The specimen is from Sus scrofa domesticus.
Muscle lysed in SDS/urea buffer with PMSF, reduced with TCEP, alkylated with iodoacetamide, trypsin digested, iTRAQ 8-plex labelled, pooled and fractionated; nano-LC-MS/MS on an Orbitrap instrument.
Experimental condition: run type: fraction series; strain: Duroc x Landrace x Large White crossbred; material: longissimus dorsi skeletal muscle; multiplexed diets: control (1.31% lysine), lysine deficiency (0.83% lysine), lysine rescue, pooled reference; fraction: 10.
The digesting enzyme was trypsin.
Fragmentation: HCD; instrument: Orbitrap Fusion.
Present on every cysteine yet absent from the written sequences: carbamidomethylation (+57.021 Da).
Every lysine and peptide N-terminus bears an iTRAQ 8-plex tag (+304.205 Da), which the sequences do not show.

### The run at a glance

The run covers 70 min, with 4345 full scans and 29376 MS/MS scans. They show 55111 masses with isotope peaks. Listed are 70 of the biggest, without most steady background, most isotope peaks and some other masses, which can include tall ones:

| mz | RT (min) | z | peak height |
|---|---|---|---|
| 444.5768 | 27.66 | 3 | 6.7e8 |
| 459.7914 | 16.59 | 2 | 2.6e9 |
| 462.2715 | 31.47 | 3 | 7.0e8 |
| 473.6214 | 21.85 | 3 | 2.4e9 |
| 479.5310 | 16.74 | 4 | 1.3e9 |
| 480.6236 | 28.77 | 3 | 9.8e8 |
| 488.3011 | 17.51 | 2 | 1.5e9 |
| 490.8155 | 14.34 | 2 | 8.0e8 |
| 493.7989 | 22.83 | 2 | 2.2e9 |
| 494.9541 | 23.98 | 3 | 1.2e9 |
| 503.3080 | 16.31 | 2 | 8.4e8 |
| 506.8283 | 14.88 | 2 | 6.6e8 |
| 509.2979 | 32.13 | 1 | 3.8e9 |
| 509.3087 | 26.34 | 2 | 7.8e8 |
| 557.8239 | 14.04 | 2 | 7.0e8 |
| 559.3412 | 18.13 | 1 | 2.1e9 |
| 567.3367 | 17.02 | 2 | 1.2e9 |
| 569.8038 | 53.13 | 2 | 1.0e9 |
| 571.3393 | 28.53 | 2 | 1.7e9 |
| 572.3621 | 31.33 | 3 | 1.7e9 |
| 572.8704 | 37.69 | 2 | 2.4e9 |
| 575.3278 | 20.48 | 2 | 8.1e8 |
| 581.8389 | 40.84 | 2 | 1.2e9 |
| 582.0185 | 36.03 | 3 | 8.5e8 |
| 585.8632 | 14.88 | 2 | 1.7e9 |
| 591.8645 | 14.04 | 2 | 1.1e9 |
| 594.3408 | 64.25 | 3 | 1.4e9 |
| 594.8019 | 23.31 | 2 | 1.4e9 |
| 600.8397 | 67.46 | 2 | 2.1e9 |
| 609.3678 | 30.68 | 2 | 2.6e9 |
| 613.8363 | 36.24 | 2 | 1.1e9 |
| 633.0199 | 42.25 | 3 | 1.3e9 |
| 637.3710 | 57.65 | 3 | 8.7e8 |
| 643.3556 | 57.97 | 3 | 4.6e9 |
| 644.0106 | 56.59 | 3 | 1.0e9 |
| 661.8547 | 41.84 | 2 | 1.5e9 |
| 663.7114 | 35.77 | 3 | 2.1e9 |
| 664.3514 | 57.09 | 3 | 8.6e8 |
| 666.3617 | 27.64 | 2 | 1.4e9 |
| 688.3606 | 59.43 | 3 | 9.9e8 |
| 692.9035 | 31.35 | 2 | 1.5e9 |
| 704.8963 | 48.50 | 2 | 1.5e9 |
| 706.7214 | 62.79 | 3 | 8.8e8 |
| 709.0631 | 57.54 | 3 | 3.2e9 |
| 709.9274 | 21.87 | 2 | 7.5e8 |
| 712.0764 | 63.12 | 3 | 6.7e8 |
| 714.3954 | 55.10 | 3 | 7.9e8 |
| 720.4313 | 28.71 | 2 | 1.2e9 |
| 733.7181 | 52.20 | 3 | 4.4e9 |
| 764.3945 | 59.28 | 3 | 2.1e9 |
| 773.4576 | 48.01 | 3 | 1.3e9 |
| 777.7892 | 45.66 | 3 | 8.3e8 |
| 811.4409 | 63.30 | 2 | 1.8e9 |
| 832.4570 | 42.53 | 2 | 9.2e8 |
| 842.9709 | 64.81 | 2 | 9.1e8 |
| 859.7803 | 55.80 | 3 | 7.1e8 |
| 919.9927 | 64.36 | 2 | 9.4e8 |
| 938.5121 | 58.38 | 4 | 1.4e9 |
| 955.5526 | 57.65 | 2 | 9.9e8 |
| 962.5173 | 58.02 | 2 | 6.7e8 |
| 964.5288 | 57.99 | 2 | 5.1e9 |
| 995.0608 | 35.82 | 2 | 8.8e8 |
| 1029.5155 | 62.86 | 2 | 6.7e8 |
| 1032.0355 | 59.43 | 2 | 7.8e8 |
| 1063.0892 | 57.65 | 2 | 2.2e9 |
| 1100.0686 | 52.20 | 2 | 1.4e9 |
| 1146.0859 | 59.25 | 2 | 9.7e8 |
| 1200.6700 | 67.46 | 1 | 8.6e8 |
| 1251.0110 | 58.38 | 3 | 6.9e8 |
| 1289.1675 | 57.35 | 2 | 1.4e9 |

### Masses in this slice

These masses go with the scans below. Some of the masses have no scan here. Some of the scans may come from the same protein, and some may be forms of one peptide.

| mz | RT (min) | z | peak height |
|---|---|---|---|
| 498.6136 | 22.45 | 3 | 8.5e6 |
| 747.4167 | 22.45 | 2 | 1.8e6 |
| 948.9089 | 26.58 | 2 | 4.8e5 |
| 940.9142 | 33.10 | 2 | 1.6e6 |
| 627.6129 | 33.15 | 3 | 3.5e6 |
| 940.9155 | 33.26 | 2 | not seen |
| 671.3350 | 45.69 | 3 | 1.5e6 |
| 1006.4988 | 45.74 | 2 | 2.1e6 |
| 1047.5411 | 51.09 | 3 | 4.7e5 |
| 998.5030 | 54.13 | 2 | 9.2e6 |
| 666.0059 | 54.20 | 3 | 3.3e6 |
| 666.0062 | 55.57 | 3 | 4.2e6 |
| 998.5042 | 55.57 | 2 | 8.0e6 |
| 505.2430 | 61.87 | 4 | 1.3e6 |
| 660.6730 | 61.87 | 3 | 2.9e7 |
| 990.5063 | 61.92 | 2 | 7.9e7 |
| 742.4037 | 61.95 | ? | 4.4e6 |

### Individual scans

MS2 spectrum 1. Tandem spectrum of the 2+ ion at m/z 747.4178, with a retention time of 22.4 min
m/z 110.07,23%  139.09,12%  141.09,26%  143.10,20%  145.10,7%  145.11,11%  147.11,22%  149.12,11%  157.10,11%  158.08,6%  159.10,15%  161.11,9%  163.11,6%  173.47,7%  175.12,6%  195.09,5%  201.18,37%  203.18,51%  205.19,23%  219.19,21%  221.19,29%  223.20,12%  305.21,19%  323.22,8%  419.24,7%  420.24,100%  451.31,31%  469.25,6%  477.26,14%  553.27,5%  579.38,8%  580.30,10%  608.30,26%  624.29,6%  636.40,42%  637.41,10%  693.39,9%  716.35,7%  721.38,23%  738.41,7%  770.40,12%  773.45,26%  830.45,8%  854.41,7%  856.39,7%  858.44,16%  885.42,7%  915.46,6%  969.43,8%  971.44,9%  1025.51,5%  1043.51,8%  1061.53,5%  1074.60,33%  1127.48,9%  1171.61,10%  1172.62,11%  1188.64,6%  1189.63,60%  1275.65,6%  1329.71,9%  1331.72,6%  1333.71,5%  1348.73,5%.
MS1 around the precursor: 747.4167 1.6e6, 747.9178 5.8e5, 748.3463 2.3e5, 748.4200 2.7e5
Candidate sequences:
- N[+0.9840]GMLHGQK [0.99]
Peaks accounted for:
imm(H) 110.07
b1 420.24
y1 451.31
b2 477.26
y2 579.38
a3 580.30
b3 608.30
y3 636.40
a4 693.39
b4 721.38
prec-H2O^2 738.41
y4 773.45
a5 830.45
b5 858.44
b6 915.46
b7-H2O 1025.51
b7 1043.51
y7 1074.60

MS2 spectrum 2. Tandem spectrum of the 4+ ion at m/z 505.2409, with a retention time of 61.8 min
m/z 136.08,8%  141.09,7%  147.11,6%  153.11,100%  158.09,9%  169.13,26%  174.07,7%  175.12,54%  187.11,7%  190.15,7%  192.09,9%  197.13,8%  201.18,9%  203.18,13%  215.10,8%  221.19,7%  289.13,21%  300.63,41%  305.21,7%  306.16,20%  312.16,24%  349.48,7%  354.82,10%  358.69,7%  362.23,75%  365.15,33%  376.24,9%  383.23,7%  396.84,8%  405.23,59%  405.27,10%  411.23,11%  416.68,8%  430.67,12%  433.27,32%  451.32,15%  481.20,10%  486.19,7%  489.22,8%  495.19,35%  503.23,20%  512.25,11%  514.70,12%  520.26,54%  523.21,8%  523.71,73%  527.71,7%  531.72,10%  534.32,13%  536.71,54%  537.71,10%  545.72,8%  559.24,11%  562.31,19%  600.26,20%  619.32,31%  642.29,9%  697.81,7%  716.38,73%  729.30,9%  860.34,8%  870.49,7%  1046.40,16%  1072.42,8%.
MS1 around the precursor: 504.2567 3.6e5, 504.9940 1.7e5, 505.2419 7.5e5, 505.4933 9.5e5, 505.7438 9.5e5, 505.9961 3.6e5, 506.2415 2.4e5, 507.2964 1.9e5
Candidate sequences:
- GAEEMETVIPVDVMR, carrying a calcium ion in place of two protons (+37.947 Da) at an undetermined site [0.90]
Peaks accounted for:
y1-NH3 158.09
PV-CO internal 169.13
y1 175.12
VD-CO internal 187.11
PV internal 197.13
VD internal 215.10
y2-NH3 289.13
y2 306.16
PVD internal 312.16
y6^2 358.69
b1 362.23
y3 405.23
a2 405.27
PVDV internal 411.23
b2 433.27
y4-NH3 503.23
y4 520.26
b3 600.26
y5 619.32
y6 716.38
b4 729.30
b5 860.34
b7-H2O 1072.42

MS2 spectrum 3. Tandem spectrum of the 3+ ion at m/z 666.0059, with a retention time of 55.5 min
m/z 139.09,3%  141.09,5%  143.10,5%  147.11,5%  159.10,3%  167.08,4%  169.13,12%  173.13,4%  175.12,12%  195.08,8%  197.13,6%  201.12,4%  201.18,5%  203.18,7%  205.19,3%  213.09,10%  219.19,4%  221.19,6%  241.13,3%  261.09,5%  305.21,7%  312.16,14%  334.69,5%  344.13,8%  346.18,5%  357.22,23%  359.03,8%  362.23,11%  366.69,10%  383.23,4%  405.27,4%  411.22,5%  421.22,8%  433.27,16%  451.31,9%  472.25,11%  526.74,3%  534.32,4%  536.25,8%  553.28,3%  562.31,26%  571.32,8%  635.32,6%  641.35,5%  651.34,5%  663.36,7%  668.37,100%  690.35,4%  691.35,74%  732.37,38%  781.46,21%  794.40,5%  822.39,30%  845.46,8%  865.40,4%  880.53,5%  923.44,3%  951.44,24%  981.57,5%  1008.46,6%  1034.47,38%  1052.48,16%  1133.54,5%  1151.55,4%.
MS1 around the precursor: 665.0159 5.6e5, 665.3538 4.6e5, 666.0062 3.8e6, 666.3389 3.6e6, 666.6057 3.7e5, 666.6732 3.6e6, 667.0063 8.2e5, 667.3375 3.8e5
Relative to scan 2, this peptide measures about 21.94 Da lighter. Recurring here: scan 2's b1, b2 and y1.
Candidate sequences:
- GAEEMETVIPVDVM[+15.9949]R [0.99]
Peaks accounted for:
PV-CO internal 169.13
TV-CO internal 173.13
y1 175.12
PV internal 197.13
TV internal 201.12
EM internal 261.09
PVD internal 312.16
y6-CH4SO^2 334.69
y3-CH4SO 357.22
b1 362.23
y6^2 366.69
a2 405.27
PVDV internal 411.22
y3 421.22
b2 433.27
y4-CH4SO 472.25
a3 534.32
y4 536.25
b3 562.31
y5-CH4SO 571.32
y5 635.32
a4 663.36
y6-CH4SO 668.37
b4 691.35
y6 732.37
y7-CH4SO 781.46
a5 794.40
b5 822.39
y7 845.46
y8-CH4SO 880.53
a6 923.44
b6 951.44
y9-CH4SO 981.57
b7-H2O 1034.47
b7 1052.48
b8-H2O 1133.54
b8 1151.55

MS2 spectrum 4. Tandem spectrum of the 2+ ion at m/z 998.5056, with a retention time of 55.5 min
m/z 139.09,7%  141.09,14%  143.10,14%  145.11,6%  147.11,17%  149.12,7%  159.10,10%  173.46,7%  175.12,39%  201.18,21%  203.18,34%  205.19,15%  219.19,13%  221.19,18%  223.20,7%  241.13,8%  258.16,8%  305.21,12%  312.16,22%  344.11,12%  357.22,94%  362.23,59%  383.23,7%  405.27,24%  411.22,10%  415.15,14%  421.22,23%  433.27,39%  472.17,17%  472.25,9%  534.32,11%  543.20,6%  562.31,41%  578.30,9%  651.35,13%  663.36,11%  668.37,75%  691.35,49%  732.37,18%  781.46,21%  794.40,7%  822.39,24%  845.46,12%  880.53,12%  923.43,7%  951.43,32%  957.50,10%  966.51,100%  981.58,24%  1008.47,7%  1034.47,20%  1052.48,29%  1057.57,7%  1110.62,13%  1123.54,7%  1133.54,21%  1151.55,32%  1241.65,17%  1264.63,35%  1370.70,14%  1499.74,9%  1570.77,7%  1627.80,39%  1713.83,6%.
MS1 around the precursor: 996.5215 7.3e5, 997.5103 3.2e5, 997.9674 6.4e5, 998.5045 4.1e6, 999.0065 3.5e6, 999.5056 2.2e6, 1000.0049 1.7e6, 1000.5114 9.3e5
The same neutral mass as scan 3, at another charge and at about the same time. The peaks in common include that scan's b5, b6, b7, b8, y1, y3, y6 and y7.
Candidate sequences:
- GAEEMETVIPVDVM[+15.9949]R [0.99]
Peaks accounted for:
y1 175.12
y2-CH4SO 258.16
PVD internal 312.16
y3-CH4SO 357.22
b1 362.23
a2 405.27
PVDV internal 411.22
y3 421.22
b2 433.27
y4-CH4SO 472.25
a3 534.32
b3 562.31
a4 663.36
y6-CH4SO 668.37
b4 691.35
y6 732.37
a5 794.40
b5 822.39
y7 845.46
y8-CH4SO 880.53
b6 951.43
prec-CH4SO^2 966.51
b7-H2O 1034.47
b7 1052.48
b8-H2O 1133.54
b8 1151.55
y11-CH4SO 1241.65
b9 1264.63
y12-CH4SO 1370.70
y13-CH4SO 1499.74
y14-CH4SO 1570.77

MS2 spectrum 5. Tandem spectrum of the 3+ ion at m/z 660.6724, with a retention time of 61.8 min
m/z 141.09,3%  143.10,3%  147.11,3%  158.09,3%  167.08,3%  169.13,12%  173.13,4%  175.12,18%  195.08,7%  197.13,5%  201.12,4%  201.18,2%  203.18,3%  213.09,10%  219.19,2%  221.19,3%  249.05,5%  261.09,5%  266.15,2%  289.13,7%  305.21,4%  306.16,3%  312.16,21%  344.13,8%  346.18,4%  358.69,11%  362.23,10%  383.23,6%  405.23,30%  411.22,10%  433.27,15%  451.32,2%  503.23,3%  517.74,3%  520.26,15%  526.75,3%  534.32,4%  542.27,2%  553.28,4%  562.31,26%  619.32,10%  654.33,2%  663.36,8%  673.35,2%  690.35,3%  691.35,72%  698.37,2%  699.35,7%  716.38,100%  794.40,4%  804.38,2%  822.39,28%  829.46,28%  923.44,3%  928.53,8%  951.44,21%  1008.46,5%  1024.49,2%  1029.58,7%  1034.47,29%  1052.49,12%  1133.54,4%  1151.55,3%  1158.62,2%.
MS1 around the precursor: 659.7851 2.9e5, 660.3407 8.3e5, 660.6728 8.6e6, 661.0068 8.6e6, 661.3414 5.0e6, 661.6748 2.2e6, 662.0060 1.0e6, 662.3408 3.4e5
Against scan 3, the neutral mass is about 16.00 Da lighter. The peaks in common include that scan's b3, b4, b5, b6, b7, b8 and y1. Shifted by that mass, divided by the ion's charge: that scan's y3 to 405.23, y4 to 520.26, y5 to 619.32, y6 to 716.38, y6^2 to 358.69.
Candidate sequences:
- GAEEMETVIPVDVMR [0.99]
Peaks accounted for:
y1-NH3 158.09
PV-CO internal 169.13
TV-CO internal 173.13
y1 175.12
PV internal 197.13
TV internal 201.12
EM internal 261.09
y2-NH3 289.13
y2 306.16
PVD internal 312.16
y6^2 358.69
y3 405.23
PVDV internal 411.22
y4-NH3 503.23
y4 520.26
a3 534.32
PVDVM internal 542.27
b3 562.31
y5 619.32
a4 663.36
b4-H2O 673.35
b4 691.35
y6-H2O 698.37
y6-NH3 699.35
y6 716.38
b5-H2O 804.38
b5 822.39
y7 829.46
a6 923.44
y8 928.53
b6 951.44
a7 1024.49
y9 1029.58
b7-H2O 1034.47
b7 1052.49
b8-H2O 1133.54
b8 1151.55
y10 1158.62

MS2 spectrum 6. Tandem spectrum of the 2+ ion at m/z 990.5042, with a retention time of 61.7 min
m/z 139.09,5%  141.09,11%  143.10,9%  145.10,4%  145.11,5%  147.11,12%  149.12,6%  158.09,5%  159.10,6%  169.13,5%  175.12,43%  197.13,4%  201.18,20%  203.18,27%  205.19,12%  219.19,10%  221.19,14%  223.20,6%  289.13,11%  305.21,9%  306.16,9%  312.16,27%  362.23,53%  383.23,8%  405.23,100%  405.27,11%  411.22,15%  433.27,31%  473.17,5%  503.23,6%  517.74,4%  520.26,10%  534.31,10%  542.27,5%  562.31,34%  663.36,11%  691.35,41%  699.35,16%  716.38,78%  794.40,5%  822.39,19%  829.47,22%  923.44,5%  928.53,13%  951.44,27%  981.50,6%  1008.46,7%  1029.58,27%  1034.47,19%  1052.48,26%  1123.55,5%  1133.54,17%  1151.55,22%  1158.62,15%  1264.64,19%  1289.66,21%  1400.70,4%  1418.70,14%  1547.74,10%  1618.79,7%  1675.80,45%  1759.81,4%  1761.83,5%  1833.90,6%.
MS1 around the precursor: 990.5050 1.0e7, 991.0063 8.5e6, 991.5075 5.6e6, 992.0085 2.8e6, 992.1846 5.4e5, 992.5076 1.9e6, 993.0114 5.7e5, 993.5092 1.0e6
The same neutral mass as scan 5, at another charge and at about the same time. Shared peaks include that scan's y2, y3, y4, y6, y7, y8, y9 and y10.
Candidate sequences:
- GAEEMETVIPVDVMR [0.99]
Peaks accounted for:
y1-NH3 158.09
PV-CO internal 169.13
y1 175.12
PV internal 197.13
y2-NH3 289.13
y2 306.16
PVD internal 312.16
b1 362.23
y3 405.23
a2 405.27
PVDV internal 411.22
b2 433.27
y4-NH3 503.23
y4 520.26
a3 534.31
PVDVM internal 542.27
b3 562.31
a4 663.36
b4 691.35
y6-NH3 699.35
y6 716.38
a5 794.40
b5 822.39
y7 829.47
a6 923.44
y8 928.53
b6 951.44
prec-H2O^2 981.50
y9 1029.58
b7-H2O 1034.47
b7 1052.48
a8 1123.55
b8-H2O 1133.54
b8 1151.55
y10 1158.62
b9 1264.64
y11 1289.66
y12-H2O 1400.70
y12 1418.70
y13 1547.74
y14 1618.79

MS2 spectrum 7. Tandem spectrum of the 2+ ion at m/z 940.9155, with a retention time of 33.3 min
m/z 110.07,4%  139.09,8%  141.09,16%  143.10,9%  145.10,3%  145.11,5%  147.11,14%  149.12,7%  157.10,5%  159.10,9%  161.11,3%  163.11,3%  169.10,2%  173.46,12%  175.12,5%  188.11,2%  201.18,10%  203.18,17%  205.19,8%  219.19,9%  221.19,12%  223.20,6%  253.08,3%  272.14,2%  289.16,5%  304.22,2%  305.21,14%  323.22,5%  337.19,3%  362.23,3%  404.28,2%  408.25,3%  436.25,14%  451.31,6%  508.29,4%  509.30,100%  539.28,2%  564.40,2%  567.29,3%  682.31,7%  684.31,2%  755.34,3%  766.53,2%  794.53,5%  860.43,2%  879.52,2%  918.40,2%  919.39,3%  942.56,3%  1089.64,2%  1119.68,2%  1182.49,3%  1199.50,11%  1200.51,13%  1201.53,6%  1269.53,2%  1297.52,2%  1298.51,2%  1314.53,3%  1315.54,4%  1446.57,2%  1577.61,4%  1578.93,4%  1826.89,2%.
Candidate sequences:
- MMN[+0.9840]GSHYSYSENR [0.99]
Peaks accounted for:
imm(H) 110.07
y1 175.12
y2-NH3 272.14
y2 289.16
a1 408.25
b1 436.25
b2 567.29
b3 682.31
y6 755.34
y7 918.40
y10-NH3 1182.49
y10 1199.50
y10 iso1 1200.51
y11-NH3 1297.52
y11 1314.53
y11 iso1 1315.54
b10-NH3 1446.57

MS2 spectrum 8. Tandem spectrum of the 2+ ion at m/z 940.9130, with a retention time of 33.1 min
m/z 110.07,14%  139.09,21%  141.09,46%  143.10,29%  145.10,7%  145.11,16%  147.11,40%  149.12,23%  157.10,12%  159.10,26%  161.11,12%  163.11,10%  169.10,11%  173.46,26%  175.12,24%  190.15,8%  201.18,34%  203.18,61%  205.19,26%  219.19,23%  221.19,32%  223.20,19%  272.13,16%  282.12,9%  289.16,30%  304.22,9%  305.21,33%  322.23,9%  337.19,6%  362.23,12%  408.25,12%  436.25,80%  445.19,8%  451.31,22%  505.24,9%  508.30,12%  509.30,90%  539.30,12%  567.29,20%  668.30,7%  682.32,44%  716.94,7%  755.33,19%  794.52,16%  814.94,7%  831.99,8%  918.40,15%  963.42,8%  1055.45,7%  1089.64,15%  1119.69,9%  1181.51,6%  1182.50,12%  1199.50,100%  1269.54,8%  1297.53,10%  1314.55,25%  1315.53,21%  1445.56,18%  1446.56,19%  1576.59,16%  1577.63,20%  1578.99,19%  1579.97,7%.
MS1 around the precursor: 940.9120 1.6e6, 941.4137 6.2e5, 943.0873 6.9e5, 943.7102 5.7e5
Same precursor as scan 7 and at about the same time. Recurring here: that scan's b2, b3, y1, y2, y6, y7, y10 and y11.
Candidate sequences:
- MMN[+0.9840]GSHYSYSENR [0.99]
Peaks accounted for:
imm(H) 110.07
y1 175.12
y2-NH3 272.13
GSH internal 282.12
y2 289.16
a1 408.25
b1 436.25
y4 505.24
a2 539.30
b2 567.29
y5 668.30
b3 682.32
y6 755.33
y7 918.40
b6 963.42
y8 1055.45
y10-H2O 1181.51
y10-NH3 1182.50
y10 1199.50
y11-NH3 1297.53
y11 1314.55
y12 1445.56
y12 iso1 1446.56

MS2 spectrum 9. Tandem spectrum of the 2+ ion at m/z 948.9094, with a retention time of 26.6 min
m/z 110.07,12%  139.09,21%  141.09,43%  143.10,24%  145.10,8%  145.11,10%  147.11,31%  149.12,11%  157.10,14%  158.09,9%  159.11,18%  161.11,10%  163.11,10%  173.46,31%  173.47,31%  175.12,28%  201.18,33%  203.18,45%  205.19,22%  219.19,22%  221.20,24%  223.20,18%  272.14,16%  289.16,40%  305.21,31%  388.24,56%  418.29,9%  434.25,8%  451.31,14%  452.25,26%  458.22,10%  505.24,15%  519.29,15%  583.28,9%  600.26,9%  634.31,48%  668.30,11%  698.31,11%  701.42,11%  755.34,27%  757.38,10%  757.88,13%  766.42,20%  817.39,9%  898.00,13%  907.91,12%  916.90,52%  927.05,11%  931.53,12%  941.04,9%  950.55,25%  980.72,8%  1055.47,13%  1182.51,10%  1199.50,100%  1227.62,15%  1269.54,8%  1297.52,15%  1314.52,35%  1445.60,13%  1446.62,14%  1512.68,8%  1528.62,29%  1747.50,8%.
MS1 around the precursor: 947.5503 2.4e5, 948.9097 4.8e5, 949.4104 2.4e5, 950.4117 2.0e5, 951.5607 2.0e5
Against scan 7, the neutral mass is about 15.99 Da heavier. Recurring here: scan 7's y1, y2, y10 and y11. Shifted by that mass: scan 7's b1 to 452.25, b3 to 698.31.
Candidate sequences:
- M[+15.9949]MN[+0.9840]GSHYSYSENR [0.98]
Peaks accounted for:
imm(H) 110.07
y1-NH3 158.09
y1 175.12
y2-NH3 272.14
y2 289.16
b1 452.25
y4 505.24
y10^2 600.26
y5 668.30
b3 698.31
b4 755.34
y8 1055.47
y10 1199.50
y11-NH3 1297.52
y11 1314.52
y12 1445.60

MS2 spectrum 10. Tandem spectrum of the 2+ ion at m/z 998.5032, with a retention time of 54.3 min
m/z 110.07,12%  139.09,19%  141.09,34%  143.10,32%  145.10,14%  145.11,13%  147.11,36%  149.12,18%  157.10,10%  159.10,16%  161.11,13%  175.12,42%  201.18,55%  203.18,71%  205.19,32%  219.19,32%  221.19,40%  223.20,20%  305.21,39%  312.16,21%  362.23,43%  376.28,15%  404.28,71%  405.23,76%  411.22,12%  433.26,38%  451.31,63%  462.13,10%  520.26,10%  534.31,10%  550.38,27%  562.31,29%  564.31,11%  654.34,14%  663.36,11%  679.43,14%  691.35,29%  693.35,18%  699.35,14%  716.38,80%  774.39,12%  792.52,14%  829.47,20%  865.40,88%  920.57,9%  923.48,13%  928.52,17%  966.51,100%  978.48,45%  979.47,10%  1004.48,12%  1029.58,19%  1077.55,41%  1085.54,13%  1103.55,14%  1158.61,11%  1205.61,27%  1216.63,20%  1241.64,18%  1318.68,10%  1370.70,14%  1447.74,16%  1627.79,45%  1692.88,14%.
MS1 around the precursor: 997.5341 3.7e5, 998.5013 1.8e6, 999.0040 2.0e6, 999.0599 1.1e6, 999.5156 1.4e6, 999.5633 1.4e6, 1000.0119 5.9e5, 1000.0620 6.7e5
Same neutral mass as scan 3, in a different charge state. A modification may sit on another residue here, which would move the fragments between the two sites. Recurring here: scan 3's b1, b2, b3, b4 and y1.
Candidate sequences:
- GAEEM[+15.9949]ETVIPVDVMR [0.99]
Peaks accounted for:
y1 175.12
PVD internal 312.16
b1 362.23
y3 405.23
PVDV internal 411.22
b2 433.26
y4 520.26
a3 534.31
b3 562.31
b4 691.35
y6-NH3 699.35
y6 716.38
b5-CH4SO 774.39
y7 829.47
y8 928.52
prec-CH4SO^2 966.51
b7-CH4SO 1004.48
y9 1029.58
b8-CH4SO 1103.55
y10 1158.61
b9-CH4SO 1216.63
y11-CH4SO 1241.64
y12-CH4SO 1370.70
Probable second peptide in the scan: VCEGDIVQLEVK (2+, m/z 999.06): y1 451.31, y2 550.38, b2 564.31, y3 679.43, b3 693.35, b5 865.40, y5 920.57, b6 978.48, b7 1077.55, b8 1205.61, b9 1318.68

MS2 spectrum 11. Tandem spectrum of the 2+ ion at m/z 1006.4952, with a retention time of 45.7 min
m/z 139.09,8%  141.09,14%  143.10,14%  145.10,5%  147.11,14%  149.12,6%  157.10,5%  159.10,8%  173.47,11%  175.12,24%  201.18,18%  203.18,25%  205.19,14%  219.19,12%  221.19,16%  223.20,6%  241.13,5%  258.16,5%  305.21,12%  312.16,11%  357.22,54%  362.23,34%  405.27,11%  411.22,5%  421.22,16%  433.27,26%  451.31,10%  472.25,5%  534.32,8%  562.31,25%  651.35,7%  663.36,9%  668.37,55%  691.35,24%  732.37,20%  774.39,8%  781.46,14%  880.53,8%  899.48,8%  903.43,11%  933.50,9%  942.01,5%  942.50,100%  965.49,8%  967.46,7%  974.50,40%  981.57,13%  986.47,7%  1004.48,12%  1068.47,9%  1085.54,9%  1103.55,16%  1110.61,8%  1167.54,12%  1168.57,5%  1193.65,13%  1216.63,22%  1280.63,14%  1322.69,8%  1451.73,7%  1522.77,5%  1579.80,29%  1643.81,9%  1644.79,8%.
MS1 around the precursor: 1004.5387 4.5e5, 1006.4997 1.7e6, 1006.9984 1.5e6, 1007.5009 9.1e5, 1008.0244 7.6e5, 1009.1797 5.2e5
Compared with scan 4, this peptide measures about 15.98 Da heavier. Shared peaks include scan 4's b1, b2, b3, b4, y1, y3 and y6. Shifted by that mass: that scan's b7 to 1068.47, b8 to 1167.54, b9 to 1280.63.
Candidate sequences:
- GAEEM[+15.9949]ETVIPVDVM[+15.9949]R [0.99]
Peaks accounted for:
y1 175.12
y2-CH4SO 258.16
PVD internal 312.16
y3-CH4SO 357.22
b1 362.23
a2 405.27
PVDV internal 411.22
y3 421.22
b2 433.27
a3 534.32
b3 562.31
a4 663.36
b4 691.35
y6 732.37
b5-CH4SO 774.39
b6-CH4SO 903.43
y9-CH4SO 981.57
b7-CH4SO 1004.48
b7 1068.47
b8-CH4SO 1103.55
y10-CH4SO 1110.61
b8 1167.54
b9-CH4SO 1216.63
b9 1280.63

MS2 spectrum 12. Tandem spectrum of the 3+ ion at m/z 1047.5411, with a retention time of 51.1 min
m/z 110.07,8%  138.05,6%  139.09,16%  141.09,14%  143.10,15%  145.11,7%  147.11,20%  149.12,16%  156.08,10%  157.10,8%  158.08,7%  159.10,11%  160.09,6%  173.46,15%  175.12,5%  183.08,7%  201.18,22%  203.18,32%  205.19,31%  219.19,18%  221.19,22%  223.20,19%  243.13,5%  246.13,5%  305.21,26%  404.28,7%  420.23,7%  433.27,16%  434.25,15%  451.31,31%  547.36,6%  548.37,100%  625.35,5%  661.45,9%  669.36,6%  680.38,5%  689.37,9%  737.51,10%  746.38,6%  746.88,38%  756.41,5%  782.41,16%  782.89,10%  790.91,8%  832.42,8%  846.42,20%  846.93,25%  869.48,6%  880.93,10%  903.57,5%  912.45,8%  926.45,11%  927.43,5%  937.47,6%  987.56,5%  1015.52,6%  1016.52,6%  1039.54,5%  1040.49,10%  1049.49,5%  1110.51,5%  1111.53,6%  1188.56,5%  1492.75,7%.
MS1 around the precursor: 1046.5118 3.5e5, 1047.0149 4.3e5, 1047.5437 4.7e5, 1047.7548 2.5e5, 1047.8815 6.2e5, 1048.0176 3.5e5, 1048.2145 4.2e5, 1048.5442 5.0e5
Candidate sequences:
- KCSYTEDAQCIDGTIEIPK [0.99]
Peaks accounted for:
y1 451.31
y2 548.37
y3 661.45
b6^2 689.37
b1 737.51
b7^2 746.88
b9^2 846.42
b9^2 iso1 846.93
y5 903.57
b10^2 926.45
b12^2 1040.49
b7 1492.75

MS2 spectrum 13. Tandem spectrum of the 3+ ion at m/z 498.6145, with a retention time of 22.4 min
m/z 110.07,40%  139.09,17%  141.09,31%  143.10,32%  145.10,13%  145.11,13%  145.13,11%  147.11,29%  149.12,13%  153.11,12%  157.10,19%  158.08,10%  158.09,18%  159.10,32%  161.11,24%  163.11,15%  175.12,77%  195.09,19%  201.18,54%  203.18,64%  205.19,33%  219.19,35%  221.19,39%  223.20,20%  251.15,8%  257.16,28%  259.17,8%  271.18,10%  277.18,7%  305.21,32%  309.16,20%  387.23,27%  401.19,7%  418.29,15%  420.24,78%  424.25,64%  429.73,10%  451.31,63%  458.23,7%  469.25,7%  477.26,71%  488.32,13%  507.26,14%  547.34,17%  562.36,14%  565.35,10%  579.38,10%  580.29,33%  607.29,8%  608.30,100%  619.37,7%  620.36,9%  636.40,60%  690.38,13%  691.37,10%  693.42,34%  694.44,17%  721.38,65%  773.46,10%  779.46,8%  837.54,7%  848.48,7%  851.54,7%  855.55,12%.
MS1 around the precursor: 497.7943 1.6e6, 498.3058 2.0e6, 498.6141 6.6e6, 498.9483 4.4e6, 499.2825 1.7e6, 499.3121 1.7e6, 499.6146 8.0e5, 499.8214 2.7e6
Same neutral mass as scan 1, in a different charge state and at about the same time. Recurring here: scan 1's b1, b2, b3, b4, y1, y2, y3 and y4.
Candidate sequences:
- N[+0.9840]GMLHGQK [0.99]
Peaks accounted for:
imm(H) 110.07
y4^2 387.23
b1 420.24
b5^2 429.73
y1 451.31
b6^2 458.23
b2 477.26
y2-NH3 562.36
y2 579.38
b3 608.30
y3-NH3 619.37
y3 636.40
b4 721.38
y4 773.46

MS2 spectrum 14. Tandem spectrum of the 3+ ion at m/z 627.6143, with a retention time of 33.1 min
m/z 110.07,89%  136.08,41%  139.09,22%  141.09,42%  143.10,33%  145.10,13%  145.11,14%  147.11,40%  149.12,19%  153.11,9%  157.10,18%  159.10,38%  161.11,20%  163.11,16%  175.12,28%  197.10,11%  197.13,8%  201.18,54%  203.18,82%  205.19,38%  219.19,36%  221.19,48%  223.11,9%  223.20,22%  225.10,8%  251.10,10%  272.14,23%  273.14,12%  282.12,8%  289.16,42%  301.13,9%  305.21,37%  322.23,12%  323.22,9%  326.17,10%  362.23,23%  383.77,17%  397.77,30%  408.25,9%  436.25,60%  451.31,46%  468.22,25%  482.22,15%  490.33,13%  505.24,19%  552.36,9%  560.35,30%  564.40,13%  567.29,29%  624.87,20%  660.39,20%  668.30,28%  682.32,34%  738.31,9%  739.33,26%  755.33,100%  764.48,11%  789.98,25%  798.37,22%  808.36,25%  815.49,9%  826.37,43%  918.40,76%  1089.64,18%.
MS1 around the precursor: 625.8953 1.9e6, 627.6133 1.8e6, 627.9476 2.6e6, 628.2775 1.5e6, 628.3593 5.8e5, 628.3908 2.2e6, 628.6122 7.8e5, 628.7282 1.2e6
Same neutral mass as scan 7, in a different charge state and at about the same time. Shared peaks include that scan's b1, b2, b3, y1, y2, y6 and y7.
Candidate sequences:
- MMN[+0.9840]GSHYSYSENR [0.99]
Peaks accounted for:
imm(H) 110.07
imm(Y) 136.08
y1 175.12
y2-NH3 272.14
GSH internal 282.12
y2 289.16
a1 408.25
b1 436.25
b6^2 482.22
y4 505.24
b2 567.29
y5 668.30
b3 682.32
y6-NH3 738.31
b4 739.33
y6 755.33
a5 798.37
b5-H2O 808.36
b5 826.37
y7 918.40

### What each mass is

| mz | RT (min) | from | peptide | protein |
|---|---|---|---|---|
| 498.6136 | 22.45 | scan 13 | N[+0.9840]GMLHGQK | APOH |
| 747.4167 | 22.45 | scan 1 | N[+0.9840]GMLHGQK | APOH |
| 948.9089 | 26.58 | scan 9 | M[+15.9949]MN[+0.9840]GSHYSYSENR | PARK7 |
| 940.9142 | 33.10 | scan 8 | MMN[+0.9840]GSHYSYSENR | PARK7 |
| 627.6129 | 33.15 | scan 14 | MMN[+0.9840]GSHYSYSENR | PARK7 |
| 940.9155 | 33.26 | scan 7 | MMN[+0.9840]GSHYSYSENR | PARK7 |
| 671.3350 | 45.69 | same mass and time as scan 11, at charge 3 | GAEEM[+15.9949]ETVIPVDVM[+15.9949]R | PARK7 |
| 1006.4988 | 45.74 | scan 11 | GAEEM[+15.9949]ETVIPVDVM[+15.9949]R | PARK7 |
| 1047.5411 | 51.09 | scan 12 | KCSYTEDAQCIDGTIEIPK | APOH |
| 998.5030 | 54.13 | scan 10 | GAEEM[+15.9949]ETVIPVDVMR | PARK7 |
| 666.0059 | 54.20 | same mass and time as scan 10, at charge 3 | GAEEM[+15.9949]ETVIPVDVMR | PARK7 |
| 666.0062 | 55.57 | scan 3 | GAEEMETVIPVDVM[+15.9949]R | PARK7 |
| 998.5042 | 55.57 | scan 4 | GAEEMETVIPVDVM[+15.9949]R | PARK7 |
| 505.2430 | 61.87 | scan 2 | GAEEMETVIPVDVMR + a calcium ion in place of two protons (+37.947 Da) (site open) | PARK7 |
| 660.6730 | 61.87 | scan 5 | GAEEMETVIPVDVMR | PARK7 |
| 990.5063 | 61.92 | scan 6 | GAEEMETVIPVDVMR | PARK7 |
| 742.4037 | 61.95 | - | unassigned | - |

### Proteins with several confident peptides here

- Scans 1, 12 and 13: 2 peptides of Beta-2-glycoprotein 1 (APOH, A0A8D1VIU0). These scans cover residues 288-295 and 306-324 of its 345 residues.
- Scans 2, 3, 4, 5, 6, 7, 8, 9, 10, 11 and 14: 2 peptides of Parkinson disease protein 7 homolog (PARK7, Q0R678). These scans cover residues 13-27 and 133-145 of its 189 residues.